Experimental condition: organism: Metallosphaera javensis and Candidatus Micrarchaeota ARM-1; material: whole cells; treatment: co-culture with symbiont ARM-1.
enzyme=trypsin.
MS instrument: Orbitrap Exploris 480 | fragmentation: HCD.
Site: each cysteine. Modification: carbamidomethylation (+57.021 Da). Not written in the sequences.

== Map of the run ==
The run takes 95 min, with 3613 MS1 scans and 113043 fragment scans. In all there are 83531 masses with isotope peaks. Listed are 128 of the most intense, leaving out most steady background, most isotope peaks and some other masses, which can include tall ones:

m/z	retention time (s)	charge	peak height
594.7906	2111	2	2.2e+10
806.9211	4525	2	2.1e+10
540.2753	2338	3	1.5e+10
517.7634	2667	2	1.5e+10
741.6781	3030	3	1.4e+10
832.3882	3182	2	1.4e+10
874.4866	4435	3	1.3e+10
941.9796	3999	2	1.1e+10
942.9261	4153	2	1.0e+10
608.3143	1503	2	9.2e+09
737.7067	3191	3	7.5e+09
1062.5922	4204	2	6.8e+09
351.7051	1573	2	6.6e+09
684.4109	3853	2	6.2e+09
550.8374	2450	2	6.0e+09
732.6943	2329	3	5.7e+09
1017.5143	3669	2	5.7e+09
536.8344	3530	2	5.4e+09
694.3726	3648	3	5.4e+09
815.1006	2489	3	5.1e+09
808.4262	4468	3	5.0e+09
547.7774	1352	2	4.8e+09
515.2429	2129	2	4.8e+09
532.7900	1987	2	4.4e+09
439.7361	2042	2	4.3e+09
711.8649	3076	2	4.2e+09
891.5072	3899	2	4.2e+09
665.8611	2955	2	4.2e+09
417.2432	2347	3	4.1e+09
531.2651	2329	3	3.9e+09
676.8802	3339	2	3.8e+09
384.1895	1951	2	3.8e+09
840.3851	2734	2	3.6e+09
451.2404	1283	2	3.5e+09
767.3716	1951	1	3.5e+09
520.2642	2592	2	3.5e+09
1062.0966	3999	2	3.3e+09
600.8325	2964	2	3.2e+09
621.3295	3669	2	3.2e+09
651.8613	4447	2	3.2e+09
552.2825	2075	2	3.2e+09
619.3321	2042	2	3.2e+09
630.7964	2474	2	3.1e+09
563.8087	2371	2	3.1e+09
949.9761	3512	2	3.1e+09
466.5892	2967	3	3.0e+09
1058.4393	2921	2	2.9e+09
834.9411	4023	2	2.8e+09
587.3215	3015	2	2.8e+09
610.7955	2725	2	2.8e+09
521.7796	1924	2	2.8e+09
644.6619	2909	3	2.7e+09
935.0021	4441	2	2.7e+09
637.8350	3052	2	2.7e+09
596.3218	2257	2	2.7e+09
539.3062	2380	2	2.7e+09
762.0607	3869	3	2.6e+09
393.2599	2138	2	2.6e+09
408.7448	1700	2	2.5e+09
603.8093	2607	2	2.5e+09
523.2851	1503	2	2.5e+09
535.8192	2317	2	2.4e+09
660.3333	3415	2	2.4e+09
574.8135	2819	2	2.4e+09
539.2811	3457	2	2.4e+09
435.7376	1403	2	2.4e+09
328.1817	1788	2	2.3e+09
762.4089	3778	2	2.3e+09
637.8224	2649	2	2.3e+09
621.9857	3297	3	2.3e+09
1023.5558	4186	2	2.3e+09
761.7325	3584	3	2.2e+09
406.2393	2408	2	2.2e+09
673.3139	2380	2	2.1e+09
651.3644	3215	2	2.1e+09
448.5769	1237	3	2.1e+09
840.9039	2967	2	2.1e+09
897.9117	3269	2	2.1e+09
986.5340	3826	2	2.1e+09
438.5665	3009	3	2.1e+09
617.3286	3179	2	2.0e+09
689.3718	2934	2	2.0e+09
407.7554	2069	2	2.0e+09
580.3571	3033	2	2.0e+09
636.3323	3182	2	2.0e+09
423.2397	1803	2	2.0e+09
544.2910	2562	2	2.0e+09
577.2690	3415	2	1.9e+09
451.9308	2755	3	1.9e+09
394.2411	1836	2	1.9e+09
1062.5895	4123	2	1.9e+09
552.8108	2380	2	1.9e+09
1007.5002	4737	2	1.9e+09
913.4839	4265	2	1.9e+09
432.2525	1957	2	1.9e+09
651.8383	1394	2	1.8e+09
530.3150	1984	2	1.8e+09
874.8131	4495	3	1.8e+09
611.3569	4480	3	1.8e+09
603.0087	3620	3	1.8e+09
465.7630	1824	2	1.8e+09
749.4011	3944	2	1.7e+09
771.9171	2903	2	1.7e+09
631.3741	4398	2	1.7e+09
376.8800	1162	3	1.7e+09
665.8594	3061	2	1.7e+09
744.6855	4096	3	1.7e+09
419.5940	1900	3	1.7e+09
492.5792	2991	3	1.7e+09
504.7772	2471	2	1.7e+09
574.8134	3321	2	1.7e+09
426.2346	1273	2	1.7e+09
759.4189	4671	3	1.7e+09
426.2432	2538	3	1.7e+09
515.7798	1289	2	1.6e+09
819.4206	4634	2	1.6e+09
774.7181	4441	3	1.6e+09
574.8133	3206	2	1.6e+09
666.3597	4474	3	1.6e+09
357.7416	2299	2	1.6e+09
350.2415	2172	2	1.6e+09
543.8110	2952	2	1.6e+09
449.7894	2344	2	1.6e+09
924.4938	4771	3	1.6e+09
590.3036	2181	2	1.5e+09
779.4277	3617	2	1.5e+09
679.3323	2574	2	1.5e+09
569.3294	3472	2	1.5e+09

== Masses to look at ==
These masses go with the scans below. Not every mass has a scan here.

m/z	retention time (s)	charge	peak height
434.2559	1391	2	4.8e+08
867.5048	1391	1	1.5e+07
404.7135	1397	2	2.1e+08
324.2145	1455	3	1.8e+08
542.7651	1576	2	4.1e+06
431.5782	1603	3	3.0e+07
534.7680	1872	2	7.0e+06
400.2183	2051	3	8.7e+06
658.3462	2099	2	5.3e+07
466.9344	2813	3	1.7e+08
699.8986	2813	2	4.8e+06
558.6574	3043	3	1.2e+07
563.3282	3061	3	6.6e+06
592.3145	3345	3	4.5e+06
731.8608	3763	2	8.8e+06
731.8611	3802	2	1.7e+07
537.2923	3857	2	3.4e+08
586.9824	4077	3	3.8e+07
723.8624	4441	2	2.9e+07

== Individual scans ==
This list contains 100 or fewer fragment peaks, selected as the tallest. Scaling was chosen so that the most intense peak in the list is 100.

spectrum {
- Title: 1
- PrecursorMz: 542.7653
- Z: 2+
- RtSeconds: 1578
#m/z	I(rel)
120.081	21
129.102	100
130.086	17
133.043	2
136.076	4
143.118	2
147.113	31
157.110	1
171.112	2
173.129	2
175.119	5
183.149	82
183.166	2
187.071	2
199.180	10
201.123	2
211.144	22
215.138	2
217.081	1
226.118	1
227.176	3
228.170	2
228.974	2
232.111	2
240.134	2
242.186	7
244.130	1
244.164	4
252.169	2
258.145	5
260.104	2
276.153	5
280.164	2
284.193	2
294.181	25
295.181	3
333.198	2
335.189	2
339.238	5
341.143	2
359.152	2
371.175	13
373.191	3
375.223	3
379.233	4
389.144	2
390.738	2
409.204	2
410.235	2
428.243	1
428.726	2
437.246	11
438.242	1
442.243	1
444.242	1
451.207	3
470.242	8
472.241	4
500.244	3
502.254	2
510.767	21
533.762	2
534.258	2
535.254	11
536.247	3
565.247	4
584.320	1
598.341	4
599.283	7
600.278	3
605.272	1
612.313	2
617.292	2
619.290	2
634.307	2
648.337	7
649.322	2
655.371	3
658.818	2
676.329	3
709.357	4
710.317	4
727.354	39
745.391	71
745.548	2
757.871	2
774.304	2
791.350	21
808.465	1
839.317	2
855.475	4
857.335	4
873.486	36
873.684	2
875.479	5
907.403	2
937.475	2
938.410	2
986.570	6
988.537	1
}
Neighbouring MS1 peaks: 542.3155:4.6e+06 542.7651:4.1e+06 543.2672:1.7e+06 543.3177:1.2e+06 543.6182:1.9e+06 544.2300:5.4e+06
Fragment assignments: 147.113 = y1; 294.181 = y2; 409.204 = y3; 634.307 = y6; 451.207 = b3; 605.272 = b5; 676.329 = b6; 791.350 = b7; 938.410 = b8; 129.102 = y1-H2O; 130.086 = y1-NH3; 232.111 = y4-NH3^2; 617.292 = y6-NH3; 276.153 = a2; 510.767 = precursor-CH4SO^2; 533.762 = precursor-H2O^2; 534.258 = precursor-NH3^2; 120.081 = imm(F)
Sequence: RM(+15.99)FPGADFK [probable, 95%]

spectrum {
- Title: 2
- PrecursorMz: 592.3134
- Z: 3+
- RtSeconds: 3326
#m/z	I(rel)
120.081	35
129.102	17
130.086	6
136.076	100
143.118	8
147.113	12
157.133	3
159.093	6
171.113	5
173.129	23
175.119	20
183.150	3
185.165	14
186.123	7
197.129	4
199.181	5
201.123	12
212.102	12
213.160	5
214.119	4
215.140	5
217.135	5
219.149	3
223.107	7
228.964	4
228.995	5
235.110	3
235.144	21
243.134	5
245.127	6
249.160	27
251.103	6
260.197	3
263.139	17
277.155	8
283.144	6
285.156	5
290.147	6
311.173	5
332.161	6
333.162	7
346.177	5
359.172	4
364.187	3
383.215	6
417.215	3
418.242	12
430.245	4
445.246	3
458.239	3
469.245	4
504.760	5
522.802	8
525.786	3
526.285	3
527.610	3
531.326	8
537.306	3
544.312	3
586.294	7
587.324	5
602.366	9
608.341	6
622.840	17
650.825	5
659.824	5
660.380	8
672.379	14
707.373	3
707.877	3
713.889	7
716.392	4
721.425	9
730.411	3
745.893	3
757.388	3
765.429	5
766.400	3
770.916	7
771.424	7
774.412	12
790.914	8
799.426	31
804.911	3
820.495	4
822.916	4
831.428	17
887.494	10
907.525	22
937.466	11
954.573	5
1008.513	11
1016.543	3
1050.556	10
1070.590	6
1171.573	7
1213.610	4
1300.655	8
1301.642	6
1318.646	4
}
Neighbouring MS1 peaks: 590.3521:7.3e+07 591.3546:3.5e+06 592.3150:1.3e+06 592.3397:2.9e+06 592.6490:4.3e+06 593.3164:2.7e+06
Fragment assignments: 175.119 = y1; 660.380 = y5; 522.802 = y8^2; 587.324 = y9^2; 622.840 = y10^2; 672.379 = y11^2; 745.893 = y12^2; 831.428 = y14^2; 171.113 = b2; 285.156 = b3; 1301.642 = b11; 757.388 = b13^2; 245.127 = y2-NH3; 713.889 = y12-CH4SO^2; 799.426 = y14-CH4SO^2; 822.916 = y14-NH3^2; 143.118 = a2; 159.093 = imm(W)
Sequence: IGNM(+15.99)VAELRDWVISR [confident, 99%]
Apparently also in the isolation window: FPNVFYAGDYAIKDR (3+), giving 290.147 = y2; 359.172 = b3; 418.242 = y3; 458.239 = b4; 531.326 = y4; 602.366 = y5; 765.429 = y6; 1008.513 = y9; 1171.573 = y10; 1318.646 = y11

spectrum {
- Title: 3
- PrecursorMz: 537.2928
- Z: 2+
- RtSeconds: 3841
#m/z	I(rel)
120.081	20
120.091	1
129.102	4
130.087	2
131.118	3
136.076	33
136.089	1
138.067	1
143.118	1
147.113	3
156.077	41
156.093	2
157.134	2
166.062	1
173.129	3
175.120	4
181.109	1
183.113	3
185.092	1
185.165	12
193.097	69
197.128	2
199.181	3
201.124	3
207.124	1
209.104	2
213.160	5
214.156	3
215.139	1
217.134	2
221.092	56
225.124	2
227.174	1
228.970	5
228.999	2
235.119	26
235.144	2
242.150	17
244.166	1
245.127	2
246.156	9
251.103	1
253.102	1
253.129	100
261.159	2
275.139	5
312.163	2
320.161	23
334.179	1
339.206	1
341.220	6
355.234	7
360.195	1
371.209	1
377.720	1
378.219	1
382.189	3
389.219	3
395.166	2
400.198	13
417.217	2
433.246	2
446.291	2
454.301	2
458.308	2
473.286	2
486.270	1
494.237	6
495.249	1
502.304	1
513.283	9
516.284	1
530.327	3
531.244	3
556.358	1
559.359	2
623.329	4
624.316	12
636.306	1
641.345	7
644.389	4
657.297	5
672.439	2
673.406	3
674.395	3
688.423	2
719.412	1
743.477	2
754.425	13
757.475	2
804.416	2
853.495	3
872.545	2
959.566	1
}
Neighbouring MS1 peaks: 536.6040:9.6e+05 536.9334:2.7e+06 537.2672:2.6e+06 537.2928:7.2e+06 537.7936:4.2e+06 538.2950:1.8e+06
Fragment assignments: no assignments
Sequence: unknown

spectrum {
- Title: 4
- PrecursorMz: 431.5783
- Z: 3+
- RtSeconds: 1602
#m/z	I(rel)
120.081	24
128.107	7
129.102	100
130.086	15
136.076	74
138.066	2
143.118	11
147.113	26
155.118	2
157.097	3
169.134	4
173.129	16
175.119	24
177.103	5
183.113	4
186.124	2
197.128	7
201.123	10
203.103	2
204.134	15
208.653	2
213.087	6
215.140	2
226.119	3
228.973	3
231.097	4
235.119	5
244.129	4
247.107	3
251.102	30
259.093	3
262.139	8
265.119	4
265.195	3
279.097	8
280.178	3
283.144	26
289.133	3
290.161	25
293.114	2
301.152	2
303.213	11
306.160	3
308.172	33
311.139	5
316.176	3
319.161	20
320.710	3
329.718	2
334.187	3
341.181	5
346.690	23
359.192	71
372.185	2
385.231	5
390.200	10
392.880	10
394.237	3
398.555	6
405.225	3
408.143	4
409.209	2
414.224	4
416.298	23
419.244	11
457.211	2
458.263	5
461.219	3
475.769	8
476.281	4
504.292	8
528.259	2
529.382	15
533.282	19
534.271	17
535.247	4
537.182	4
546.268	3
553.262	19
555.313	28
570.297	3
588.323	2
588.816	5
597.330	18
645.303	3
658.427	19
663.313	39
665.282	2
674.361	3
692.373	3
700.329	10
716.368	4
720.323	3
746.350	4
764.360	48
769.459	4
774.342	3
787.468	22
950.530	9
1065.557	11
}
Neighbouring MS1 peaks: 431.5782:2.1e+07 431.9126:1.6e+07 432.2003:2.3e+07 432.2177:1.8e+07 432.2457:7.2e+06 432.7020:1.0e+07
Fragment assignments: no assignments
Sequence: not identified

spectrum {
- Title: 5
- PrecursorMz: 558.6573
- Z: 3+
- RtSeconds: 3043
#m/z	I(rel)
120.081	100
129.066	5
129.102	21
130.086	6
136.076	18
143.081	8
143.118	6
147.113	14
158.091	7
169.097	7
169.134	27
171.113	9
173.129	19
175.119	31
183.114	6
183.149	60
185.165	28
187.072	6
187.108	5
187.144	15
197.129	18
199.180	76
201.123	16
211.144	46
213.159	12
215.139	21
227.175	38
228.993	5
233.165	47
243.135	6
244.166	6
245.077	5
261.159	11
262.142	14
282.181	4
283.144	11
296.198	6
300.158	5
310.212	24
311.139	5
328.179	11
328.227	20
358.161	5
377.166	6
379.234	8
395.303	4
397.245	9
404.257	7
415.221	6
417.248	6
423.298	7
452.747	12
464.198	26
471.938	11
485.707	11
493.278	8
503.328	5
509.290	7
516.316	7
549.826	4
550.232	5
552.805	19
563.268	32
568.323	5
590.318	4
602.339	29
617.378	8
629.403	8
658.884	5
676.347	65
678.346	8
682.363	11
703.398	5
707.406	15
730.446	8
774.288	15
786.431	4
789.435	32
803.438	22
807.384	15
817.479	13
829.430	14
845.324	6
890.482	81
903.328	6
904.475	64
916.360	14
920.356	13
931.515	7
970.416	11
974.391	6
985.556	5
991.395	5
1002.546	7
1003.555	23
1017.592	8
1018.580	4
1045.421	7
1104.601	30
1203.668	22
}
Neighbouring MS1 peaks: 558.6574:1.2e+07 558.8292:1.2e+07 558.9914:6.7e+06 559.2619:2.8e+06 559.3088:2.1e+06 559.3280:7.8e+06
Fragment assignments: 175.119 = y1; 404.257 = y3; 503.328 = y4; 617.378 = y5; 803.438 = y7; 452.747 = y8^2; 509.290 = y9^2; 1104.601 = y10; 552.805 = y10^2; 1203.668 = y11; 602.339 = y11^2; 658.884 = y12^2; 707.406 = y13^2; 471.938 = y13^3; 261.159 = b2; 158.091 = y1-NH3; 233.165 = a2; 310.212 = int. PIV; 397.245 = int. PIVS; 423.298 = int. IPIV; 120.081 = imm(F)
Sequence: FIPIVSITGENVTKR [confident, 99%]
Apparently also in the isolation window: EGLSTIVLER (2+), giving 187.072 = b2; 300.158 = b3; 417.248 = y3; 516.316 = y4; 629.403 = y5; 730.446 = y6; 817.479 = y7

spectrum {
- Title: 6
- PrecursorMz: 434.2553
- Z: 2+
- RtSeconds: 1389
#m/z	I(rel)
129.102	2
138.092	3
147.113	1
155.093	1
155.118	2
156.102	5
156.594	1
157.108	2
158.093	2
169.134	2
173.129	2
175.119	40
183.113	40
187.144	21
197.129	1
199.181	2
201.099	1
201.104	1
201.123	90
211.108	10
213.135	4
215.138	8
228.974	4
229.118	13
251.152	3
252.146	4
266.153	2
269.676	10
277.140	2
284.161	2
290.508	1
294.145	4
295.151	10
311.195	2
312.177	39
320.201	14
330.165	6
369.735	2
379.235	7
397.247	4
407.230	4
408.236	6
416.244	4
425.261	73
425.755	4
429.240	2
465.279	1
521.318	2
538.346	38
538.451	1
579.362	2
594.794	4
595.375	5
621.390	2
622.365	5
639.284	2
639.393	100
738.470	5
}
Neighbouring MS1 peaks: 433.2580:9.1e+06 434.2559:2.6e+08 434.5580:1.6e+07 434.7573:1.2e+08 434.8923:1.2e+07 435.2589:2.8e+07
Fragment assignments: 175.119 = y1; 312.177 = y2; 425.261 = y3; 538.346 = y4; 269.676 = y4^2; 639.393 = y5; 320.201 = y5^2; 369.735 = y6^2; 229.118 = b2; 330.165 = b3; 157.108 = y1-H2O; 158.093 = y1-NH3; 295.151 = y2-NH3; 408.236 = y3-NH3; 521.318 = y4-NH3; 622.365 = y5-NH3; 311.195 = y5-H2O^2; 211.108 = b2-H2O; 201.123 = a2; 187.144 = int. TL-CO; 197.129 = int. TL-H2O; 215.138 = int. TL; 251.152 = int. IH; 465.279 = int. TLIH
Sequence: EVTLIHR [confident, 99%]

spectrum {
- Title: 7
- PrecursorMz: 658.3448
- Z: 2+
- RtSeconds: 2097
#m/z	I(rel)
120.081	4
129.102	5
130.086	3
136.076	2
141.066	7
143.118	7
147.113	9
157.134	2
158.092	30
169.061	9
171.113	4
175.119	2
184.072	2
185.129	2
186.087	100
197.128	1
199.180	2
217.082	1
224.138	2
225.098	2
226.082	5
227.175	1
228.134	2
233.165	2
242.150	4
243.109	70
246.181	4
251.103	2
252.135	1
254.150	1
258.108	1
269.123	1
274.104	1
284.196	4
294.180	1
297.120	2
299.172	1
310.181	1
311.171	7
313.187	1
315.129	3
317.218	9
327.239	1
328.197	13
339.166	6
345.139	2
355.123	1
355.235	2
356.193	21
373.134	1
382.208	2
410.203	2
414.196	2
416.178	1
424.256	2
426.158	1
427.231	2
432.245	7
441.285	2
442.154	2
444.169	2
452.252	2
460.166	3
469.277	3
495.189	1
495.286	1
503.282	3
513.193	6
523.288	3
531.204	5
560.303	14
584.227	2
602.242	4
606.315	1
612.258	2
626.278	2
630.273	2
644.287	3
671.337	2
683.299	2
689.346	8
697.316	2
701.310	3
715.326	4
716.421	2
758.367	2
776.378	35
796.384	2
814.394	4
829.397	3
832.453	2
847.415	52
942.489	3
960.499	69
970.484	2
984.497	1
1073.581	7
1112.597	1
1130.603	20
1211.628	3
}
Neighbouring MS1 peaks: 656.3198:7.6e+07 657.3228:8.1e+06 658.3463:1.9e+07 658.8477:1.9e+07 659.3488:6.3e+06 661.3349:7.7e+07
Fragment assignments: 147.113 = y1; 246.181 = y2; 317.218 = y3; 432.245 = y4; 503.282 = y5; 560.303 = y6; 689.346 = y7; 776.378 = y8; 847.415 = y9; 960.499 = y10; 1073.581 = y11; 1130.603 = y12; 186.087 = b2; 243.109 = b3; 356.193 = b4; 469.277 = b5; 129.102 = y1-H2O; 130.086 = y1-NH3; 671.337 = y7-H2O; 758.367 = y8-H2O; 829.397 = y9-H2O; 942.489 = y10-H2O; 1112.597 = y12-H2O; 169.061 = b2-NH3; 225.098 = b3-H2O; 226.082 = b3-NH3; 339.166 = b4-NH3; 452.252 = b5-NH3; 523.288 = b6-NH3; 796.384 = b9-NH3; 158.092 = a2; 328.197 = a4; 143.118 = int. GI-CO; 157.134 = int. LA-CO; 171.113 = int. GI; 185.129 = int. LA; 199.180 = int. IL-CO; 217.082 = int. SE; 227.175 = int. IL; 242.150 = int. AGI; 258.108 = int. EGA; 274.104 = int. SEG; 284.196 = int. GIL; 315.129 = int. GADA; 345.139 = int. ASEG; 355.235 = int. AGIL; 373.134 = int. EGAD
Sequence: NAGILASEGADAVK [confident, 99%]

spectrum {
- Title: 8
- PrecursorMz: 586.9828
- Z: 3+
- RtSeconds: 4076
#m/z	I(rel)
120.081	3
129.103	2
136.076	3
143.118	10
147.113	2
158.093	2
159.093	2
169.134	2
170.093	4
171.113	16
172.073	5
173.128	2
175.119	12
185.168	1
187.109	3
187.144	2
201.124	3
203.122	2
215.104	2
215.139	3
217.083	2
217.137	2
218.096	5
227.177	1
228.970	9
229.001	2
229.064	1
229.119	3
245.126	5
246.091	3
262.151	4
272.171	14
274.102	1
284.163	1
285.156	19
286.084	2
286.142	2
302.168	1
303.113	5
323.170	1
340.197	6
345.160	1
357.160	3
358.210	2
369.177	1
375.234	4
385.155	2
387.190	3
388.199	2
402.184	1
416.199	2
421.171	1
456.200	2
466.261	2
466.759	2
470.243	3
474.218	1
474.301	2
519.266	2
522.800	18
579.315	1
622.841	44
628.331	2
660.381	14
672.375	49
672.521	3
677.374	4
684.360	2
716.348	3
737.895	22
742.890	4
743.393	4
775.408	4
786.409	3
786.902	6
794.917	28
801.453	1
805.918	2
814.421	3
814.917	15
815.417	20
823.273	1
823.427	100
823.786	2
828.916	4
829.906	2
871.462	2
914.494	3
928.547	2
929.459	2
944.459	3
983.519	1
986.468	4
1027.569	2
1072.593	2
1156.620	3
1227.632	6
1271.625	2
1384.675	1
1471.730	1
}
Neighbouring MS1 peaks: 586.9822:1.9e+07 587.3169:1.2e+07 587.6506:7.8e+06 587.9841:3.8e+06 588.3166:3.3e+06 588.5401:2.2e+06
Compared with scan 2, the neutral mass is about 15.99 Da lighter. Shared peaks include that scan's b2, b3, y1, y5, y8^2, y10^2 and y11^2. Moved by the same mass, divided by the ion's charge: that scan's y12^2 to 737.895, y14^2 to 823.427.
Fragment assignments: 175.119 = y1; 262.151 = y2; 375.234 = y3; 474.301 = y4; 660.381 = y5; 775.408 = y6; 466.261 = y7^2; 522.800 = y8^2; 622.841 = y10^2; 672.375 = y11^2; 737.895 = y12^2; 794.917 = y13^2; 823.427 = y14^2; 171.113 = b2; 285.156 = b3; 416.199 = b4; 158.093 = y1-NH3; 245.126 = y2-NH3; 358.210 = y3-NH3; 1027.569 = y8-NH3; 1156.620 = y9-NH3; 786.409 = y13-NH3^2; 814.421 = y14-H2O^2; 814.917 = y14-NH3^2; 143.118 = a2; 388.199 = a4; 172.073 = int. GN; 173.128 = int. IS-CO; 201.124 = int. IS; 218.096 = int. NM-CO; 246.091 = int. NM; 303.113 = int. GNM; 345.160 = int. NMV; 402.184 = int. GNMV; 159.093 = imm(W); 466.759 = y7^2+i; 815.417 = y14-NH3^2+i
Sequence: IGNMVAELRDWVISR [confident, 99%]

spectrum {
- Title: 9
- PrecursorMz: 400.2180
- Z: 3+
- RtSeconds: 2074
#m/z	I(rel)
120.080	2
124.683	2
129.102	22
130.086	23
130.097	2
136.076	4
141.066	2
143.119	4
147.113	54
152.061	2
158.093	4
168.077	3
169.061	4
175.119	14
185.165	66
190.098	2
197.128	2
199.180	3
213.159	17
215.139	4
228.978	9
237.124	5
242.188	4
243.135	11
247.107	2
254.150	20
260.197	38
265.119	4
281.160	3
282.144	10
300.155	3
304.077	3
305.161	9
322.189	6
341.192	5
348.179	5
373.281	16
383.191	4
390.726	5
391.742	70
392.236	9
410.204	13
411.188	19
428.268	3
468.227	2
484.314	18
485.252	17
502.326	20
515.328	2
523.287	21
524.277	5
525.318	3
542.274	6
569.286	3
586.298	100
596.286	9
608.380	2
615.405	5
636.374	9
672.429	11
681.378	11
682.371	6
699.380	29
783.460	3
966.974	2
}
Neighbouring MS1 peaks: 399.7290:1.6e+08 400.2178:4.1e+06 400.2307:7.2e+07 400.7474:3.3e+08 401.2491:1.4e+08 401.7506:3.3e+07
Fragment assignments: no assignments
Sequence: none found

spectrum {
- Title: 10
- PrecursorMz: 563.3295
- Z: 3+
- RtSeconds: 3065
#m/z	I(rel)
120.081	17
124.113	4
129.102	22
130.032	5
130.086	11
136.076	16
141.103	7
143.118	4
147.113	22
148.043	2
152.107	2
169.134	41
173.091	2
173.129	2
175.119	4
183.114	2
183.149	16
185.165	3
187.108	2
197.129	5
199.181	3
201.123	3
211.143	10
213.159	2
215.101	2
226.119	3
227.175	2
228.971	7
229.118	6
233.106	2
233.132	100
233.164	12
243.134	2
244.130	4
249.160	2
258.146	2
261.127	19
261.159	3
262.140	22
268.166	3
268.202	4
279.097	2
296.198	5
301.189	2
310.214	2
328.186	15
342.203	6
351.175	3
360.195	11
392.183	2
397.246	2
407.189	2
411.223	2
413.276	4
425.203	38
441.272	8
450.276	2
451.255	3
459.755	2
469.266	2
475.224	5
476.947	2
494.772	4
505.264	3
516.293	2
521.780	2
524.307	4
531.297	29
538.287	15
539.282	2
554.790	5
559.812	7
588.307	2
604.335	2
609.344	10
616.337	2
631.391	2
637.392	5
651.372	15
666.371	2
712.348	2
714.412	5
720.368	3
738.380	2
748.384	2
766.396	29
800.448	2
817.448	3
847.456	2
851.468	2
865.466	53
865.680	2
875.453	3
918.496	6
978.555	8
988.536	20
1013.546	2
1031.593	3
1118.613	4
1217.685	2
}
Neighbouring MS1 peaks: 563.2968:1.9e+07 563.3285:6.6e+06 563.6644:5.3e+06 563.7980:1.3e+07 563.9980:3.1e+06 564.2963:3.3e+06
Fragment assignments: 175.119 = y1; 631.391 = y5; 817.448 = y7; 918.496 = y8; 459.755 = y8^2; 1031.593 = y9; 516.293 = y9^2; 1118.613 = y10; 559.812 = y10^2; 1217.685 = y11; 609.344 = y11^2; 714.412 = y13^2; 261.159 = b2; 233.164 = a2; 120.081 = imm(F)
Sequence: FIPIVSITGENVTK(+14.02)R [unlikely, 35%]; alternatively none of these [likely, 65%]

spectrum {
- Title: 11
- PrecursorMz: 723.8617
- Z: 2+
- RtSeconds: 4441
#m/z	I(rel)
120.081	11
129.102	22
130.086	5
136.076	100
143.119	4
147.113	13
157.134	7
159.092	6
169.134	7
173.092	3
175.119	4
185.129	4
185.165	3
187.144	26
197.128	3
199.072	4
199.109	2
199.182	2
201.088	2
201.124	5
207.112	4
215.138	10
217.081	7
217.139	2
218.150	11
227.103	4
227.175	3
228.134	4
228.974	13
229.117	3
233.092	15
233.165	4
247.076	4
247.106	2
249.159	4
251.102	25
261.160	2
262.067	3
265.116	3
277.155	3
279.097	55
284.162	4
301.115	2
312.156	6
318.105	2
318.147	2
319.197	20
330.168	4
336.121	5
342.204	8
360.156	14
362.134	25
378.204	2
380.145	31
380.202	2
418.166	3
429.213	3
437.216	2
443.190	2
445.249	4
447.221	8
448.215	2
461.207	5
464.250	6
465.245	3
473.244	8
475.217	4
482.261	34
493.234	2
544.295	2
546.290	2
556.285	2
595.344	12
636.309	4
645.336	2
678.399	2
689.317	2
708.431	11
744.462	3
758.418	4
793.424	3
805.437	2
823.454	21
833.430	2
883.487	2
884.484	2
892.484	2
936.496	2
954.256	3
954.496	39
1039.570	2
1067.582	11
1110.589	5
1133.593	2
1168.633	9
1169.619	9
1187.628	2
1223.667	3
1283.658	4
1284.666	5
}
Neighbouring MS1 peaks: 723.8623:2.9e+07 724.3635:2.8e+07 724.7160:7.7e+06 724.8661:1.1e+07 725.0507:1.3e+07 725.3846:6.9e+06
Fragment assignments: no assignments
Sequence: no peptide assigned

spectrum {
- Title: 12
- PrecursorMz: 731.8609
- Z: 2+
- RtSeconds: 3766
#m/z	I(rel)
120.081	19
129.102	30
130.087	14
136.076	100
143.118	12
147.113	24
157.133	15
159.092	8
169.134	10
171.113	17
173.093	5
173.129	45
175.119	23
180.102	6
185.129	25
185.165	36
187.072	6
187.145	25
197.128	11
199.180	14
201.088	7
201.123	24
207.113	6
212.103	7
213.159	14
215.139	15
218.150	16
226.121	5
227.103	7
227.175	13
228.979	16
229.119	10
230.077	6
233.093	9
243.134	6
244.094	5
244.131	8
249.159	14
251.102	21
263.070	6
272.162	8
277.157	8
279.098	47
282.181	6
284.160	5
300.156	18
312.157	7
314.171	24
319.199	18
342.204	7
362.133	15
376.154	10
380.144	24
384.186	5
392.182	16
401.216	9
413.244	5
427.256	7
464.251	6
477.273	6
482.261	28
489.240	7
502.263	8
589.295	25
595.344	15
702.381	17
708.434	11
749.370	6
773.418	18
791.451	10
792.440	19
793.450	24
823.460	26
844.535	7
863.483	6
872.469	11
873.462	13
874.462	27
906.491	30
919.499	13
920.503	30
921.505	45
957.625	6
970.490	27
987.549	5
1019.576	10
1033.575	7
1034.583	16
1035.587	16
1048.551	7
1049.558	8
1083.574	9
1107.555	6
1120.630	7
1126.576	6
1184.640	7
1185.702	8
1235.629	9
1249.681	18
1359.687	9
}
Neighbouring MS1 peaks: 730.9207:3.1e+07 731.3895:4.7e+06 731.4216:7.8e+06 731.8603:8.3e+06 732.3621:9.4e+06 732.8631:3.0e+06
Fragment assignments: no assignments
Sequence: unknown

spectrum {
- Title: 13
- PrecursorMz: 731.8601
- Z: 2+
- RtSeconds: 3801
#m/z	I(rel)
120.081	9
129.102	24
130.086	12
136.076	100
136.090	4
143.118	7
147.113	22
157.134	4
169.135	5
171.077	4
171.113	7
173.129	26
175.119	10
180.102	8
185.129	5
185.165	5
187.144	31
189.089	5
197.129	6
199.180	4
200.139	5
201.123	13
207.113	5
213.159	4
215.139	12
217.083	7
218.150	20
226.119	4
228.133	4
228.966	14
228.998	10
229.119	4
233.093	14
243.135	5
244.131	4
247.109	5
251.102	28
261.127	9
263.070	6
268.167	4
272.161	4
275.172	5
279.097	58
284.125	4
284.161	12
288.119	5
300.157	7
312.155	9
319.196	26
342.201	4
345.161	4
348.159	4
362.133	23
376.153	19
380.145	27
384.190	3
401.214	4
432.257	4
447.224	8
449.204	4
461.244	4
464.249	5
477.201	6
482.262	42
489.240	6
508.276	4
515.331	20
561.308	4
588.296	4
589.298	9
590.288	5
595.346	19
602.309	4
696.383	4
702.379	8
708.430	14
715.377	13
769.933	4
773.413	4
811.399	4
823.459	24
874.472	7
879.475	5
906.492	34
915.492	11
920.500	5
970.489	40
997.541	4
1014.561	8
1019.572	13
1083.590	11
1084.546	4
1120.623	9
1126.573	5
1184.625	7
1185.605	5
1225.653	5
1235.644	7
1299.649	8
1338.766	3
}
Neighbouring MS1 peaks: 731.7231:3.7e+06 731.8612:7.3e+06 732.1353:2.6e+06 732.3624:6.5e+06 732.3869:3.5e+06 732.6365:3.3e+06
Fragment assignments: no assignments
Sequence: unidentified

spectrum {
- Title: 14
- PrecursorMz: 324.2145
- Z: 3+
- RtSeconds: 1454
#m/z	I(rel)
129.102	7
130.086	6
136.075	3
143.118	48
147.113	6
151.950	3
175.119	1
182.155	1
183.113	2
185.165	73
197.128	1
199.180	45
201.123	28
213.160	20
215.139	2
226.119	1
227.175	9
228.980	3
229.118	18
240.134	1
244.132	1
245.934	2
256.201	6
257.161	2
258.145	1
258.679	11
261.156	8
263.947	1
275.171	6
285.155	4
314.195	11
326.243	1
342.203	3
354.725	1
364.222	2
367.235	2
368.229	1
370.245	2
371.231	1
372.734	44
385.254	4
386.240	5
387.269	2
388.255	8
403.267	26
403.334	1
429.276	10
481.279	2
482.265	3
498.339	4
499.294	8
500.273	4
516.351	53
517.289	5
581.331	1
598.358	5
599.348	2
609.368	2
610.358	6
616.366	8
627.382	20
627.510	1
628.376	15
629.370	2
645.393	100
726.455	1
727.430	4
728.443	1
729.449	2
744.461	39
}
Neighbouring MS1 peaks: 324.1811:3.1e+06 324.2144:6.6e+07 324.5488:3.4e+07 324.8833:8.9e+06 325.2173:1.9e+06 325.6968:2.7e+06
Fragment assignments: 147.113 = y1; 261.156 = y2; 403.267 = y3; 516.351 = y4; 258.679 = y4^2; 645.393 = y5; 744.461 = y6; 372.734 = y6^2; 429.276 = y7^2; 227.175 = b2; 326.243 = b3; 129.102 = y1-H2O; 130.086 = y1-NH3; 244.132 = y2-NH3; 385.254 = y3-H2O; 386.240 = y3-NH3; 498.339 = y4-H2O; 627.382 = y5-H2O; 314.195 = y5-H2O^2; 726.455 = y6-H2O; 727.430 = y6-NH3; 364.222 = y6-NH3^2; 199.180 = a2; 185.165 = int. IV-CO; 201.123 = int. VE-CO; 213.160 = int. IV; 229.118 = int. VE; 256.201 = int. IK(+14.02); 257.161 = int. K(+14.02)N; 342.203 = int. IVE; 370.245 = int. IK(+14.02)N
Sequence: IIVEIK(+14.02)NK [possible, 55%]; alternatively IIVEIKNK(+14.02) [unlikely, 5%]; alternatively none of these [possible, 40%]

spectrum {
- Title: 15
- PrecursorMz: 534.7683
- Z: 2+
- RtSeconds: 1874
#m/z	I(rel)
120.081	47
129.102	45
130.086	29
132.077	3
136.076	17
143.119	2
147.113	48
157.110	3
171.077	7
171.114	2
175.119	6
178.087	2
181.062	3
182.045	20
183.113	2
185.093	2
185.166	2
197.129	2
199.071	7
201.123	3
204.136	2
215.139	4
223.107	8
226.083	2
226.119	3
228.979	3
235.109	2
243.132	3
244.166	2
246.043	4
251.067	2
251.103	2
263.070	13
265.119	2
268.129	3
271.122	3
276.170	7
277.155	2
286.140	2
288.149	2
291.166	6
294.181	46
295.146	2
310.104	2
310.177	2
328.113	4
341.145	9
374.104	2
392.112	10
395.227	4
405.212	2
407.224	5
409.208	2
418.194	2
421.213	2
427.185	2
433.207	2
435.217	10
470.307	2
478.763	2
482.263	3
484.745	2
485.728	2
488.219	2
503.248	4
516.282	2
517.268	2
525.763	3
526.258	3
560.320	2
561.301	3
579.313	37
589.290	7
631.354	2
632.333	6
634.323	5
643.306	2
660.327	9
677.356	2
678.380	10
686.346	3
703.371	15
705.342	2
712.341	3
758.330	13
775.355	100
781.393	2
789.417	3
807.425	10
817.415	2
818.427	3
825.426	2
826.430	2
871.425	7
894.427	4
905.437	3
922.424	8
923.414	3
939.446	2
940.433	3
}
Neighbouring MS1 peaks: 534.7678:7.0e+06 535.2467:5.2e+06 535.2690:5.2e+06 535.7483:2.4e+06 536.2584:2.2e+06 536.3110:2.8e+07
Relative to scan 1, the neutral mass is about 15.99 Da lighter. Shared peaks include scan 1's y1, y2, y3 and y6. Moved by the same mass: scan 1's b3 to 435.217, b5 to 589.290, b6 to 660.327, b7 to 775.355, b8 to 922.424.
Fragment assignments: 147.113 = y1; 294.181 = y2; 409.208 = y3; 634.323 = y6; 781.393 = y7; 288.149 = b2; 435.217 = b3; 589.290 = b5; 295.146 = b5^2; 660.327 = b6; 775.355 = b7; 922.424 = b8; 129.102 = y1-H2O; 130.086 = y1-NH3; 276.170 = y2-H2O; 277.155 = y2-NH3; 271.122 = b2-NH3; 418.194 = b3-NH3; 643.306 = b6-NH3; 758.330 = b7-NH3; 407.224 = a3; 632.333 = a6; 894.427 = a8; 525.763 = precursor-H2O^2; 526.258 = precursor-NH3^2; 226.119 = int. PGA; 341.145 = int. PGAD; 120.081 = imm(F)
Sequence: RMFPGADFK [confident, 99%]

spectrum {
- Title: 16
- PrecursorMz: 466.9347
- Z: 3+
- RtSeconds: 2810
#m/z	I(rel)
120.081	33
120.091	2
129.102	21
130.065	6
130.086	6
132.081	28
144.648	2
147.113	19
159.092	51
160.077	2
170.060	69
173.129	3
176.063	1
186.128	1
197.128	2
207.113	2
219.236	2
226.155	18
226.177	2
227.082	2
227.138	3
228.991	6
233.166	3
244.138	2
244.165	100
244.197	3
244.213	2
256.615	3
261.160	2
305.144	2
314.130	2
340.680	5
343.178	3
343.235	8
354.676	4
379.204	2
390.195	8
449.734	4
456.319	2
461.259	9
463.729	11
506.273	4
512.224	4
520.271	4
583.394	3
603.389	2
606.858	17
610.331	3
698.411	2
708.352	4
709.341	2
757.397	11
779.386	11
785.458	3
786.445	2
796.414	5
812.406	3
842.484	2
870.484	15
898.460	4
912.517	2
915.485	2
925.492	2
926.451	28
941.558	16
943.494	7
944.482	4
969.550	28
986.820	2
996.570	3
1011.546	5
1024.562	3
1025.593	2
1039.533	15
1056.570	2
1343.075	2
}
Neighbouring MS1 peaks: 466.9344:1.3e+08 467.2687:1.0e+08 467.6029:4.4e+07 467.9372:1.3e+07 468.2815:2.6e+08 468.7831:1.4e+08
Fragment assignments: 147.113 = y1; 244.165 = y2; 343.235 = y3; 456.319 = y4; 603.389 = y5; 606.858 = y11^2; 796.414 = b7; 1056.570 = b9; 129.102 = y1-H2O; 130.086 = y1-NH3; 226.155 = y2-H2O; 227.138 = y2-NH3; 512.224 = b4-NH3; 256.615 = b4-NH3^2; 305.144 = b5-NH3^2; 708.352 = b6-NH3; 354.676 = b6-NH3^2; 779.386 = b7-NH3; 390.195 = b7-NH3^2; 926.451 = b8-NH3; 463.729 = b8-NH3^2; 1039.533 = b9-NH3; 520.271 = b9-NH3^2; 461.259 = precursor-NH3^3; 197.128 = int. PV; 233.166 = int. FI-CO; 261.160 = int. FI; 120.081 = imm(F); 159.092 = imm(W)
Sequence: WGERPVAFIVPK [confident, 98%]

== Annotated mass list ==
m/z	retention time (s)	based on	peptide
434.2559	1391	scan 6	EVTLIHR
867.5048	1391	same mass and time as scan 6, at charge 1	EVTLIHR
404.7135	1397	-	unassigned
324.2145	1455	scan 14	IIVEIK(+14.02)NK (uncertain)
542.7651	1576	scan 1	RM(+15.99)FPGADFK
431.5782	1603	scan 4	unassigned
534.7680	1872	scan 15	RMFPGADFK
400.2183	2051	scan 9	unassigned
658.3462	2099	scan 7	NAGILASEGADAVK
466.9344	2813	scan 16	WGERPVAFIVPK
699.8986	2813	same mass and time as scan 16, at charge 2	WGERPVAFIVPK
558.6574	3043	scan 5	FIPIVSITGENVTKR
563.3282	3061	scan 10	FIPIVSITGENVTK(+14.02)R (only a guess)
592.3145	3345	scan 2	IGNM(+15.99)VAELRDWVISR
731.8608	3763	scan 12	unassigned
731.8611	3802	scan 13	unassigned
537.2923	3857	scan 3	unassigned
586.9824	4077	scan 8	IGNMVAELRDWVISR
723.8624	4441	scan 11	unassigned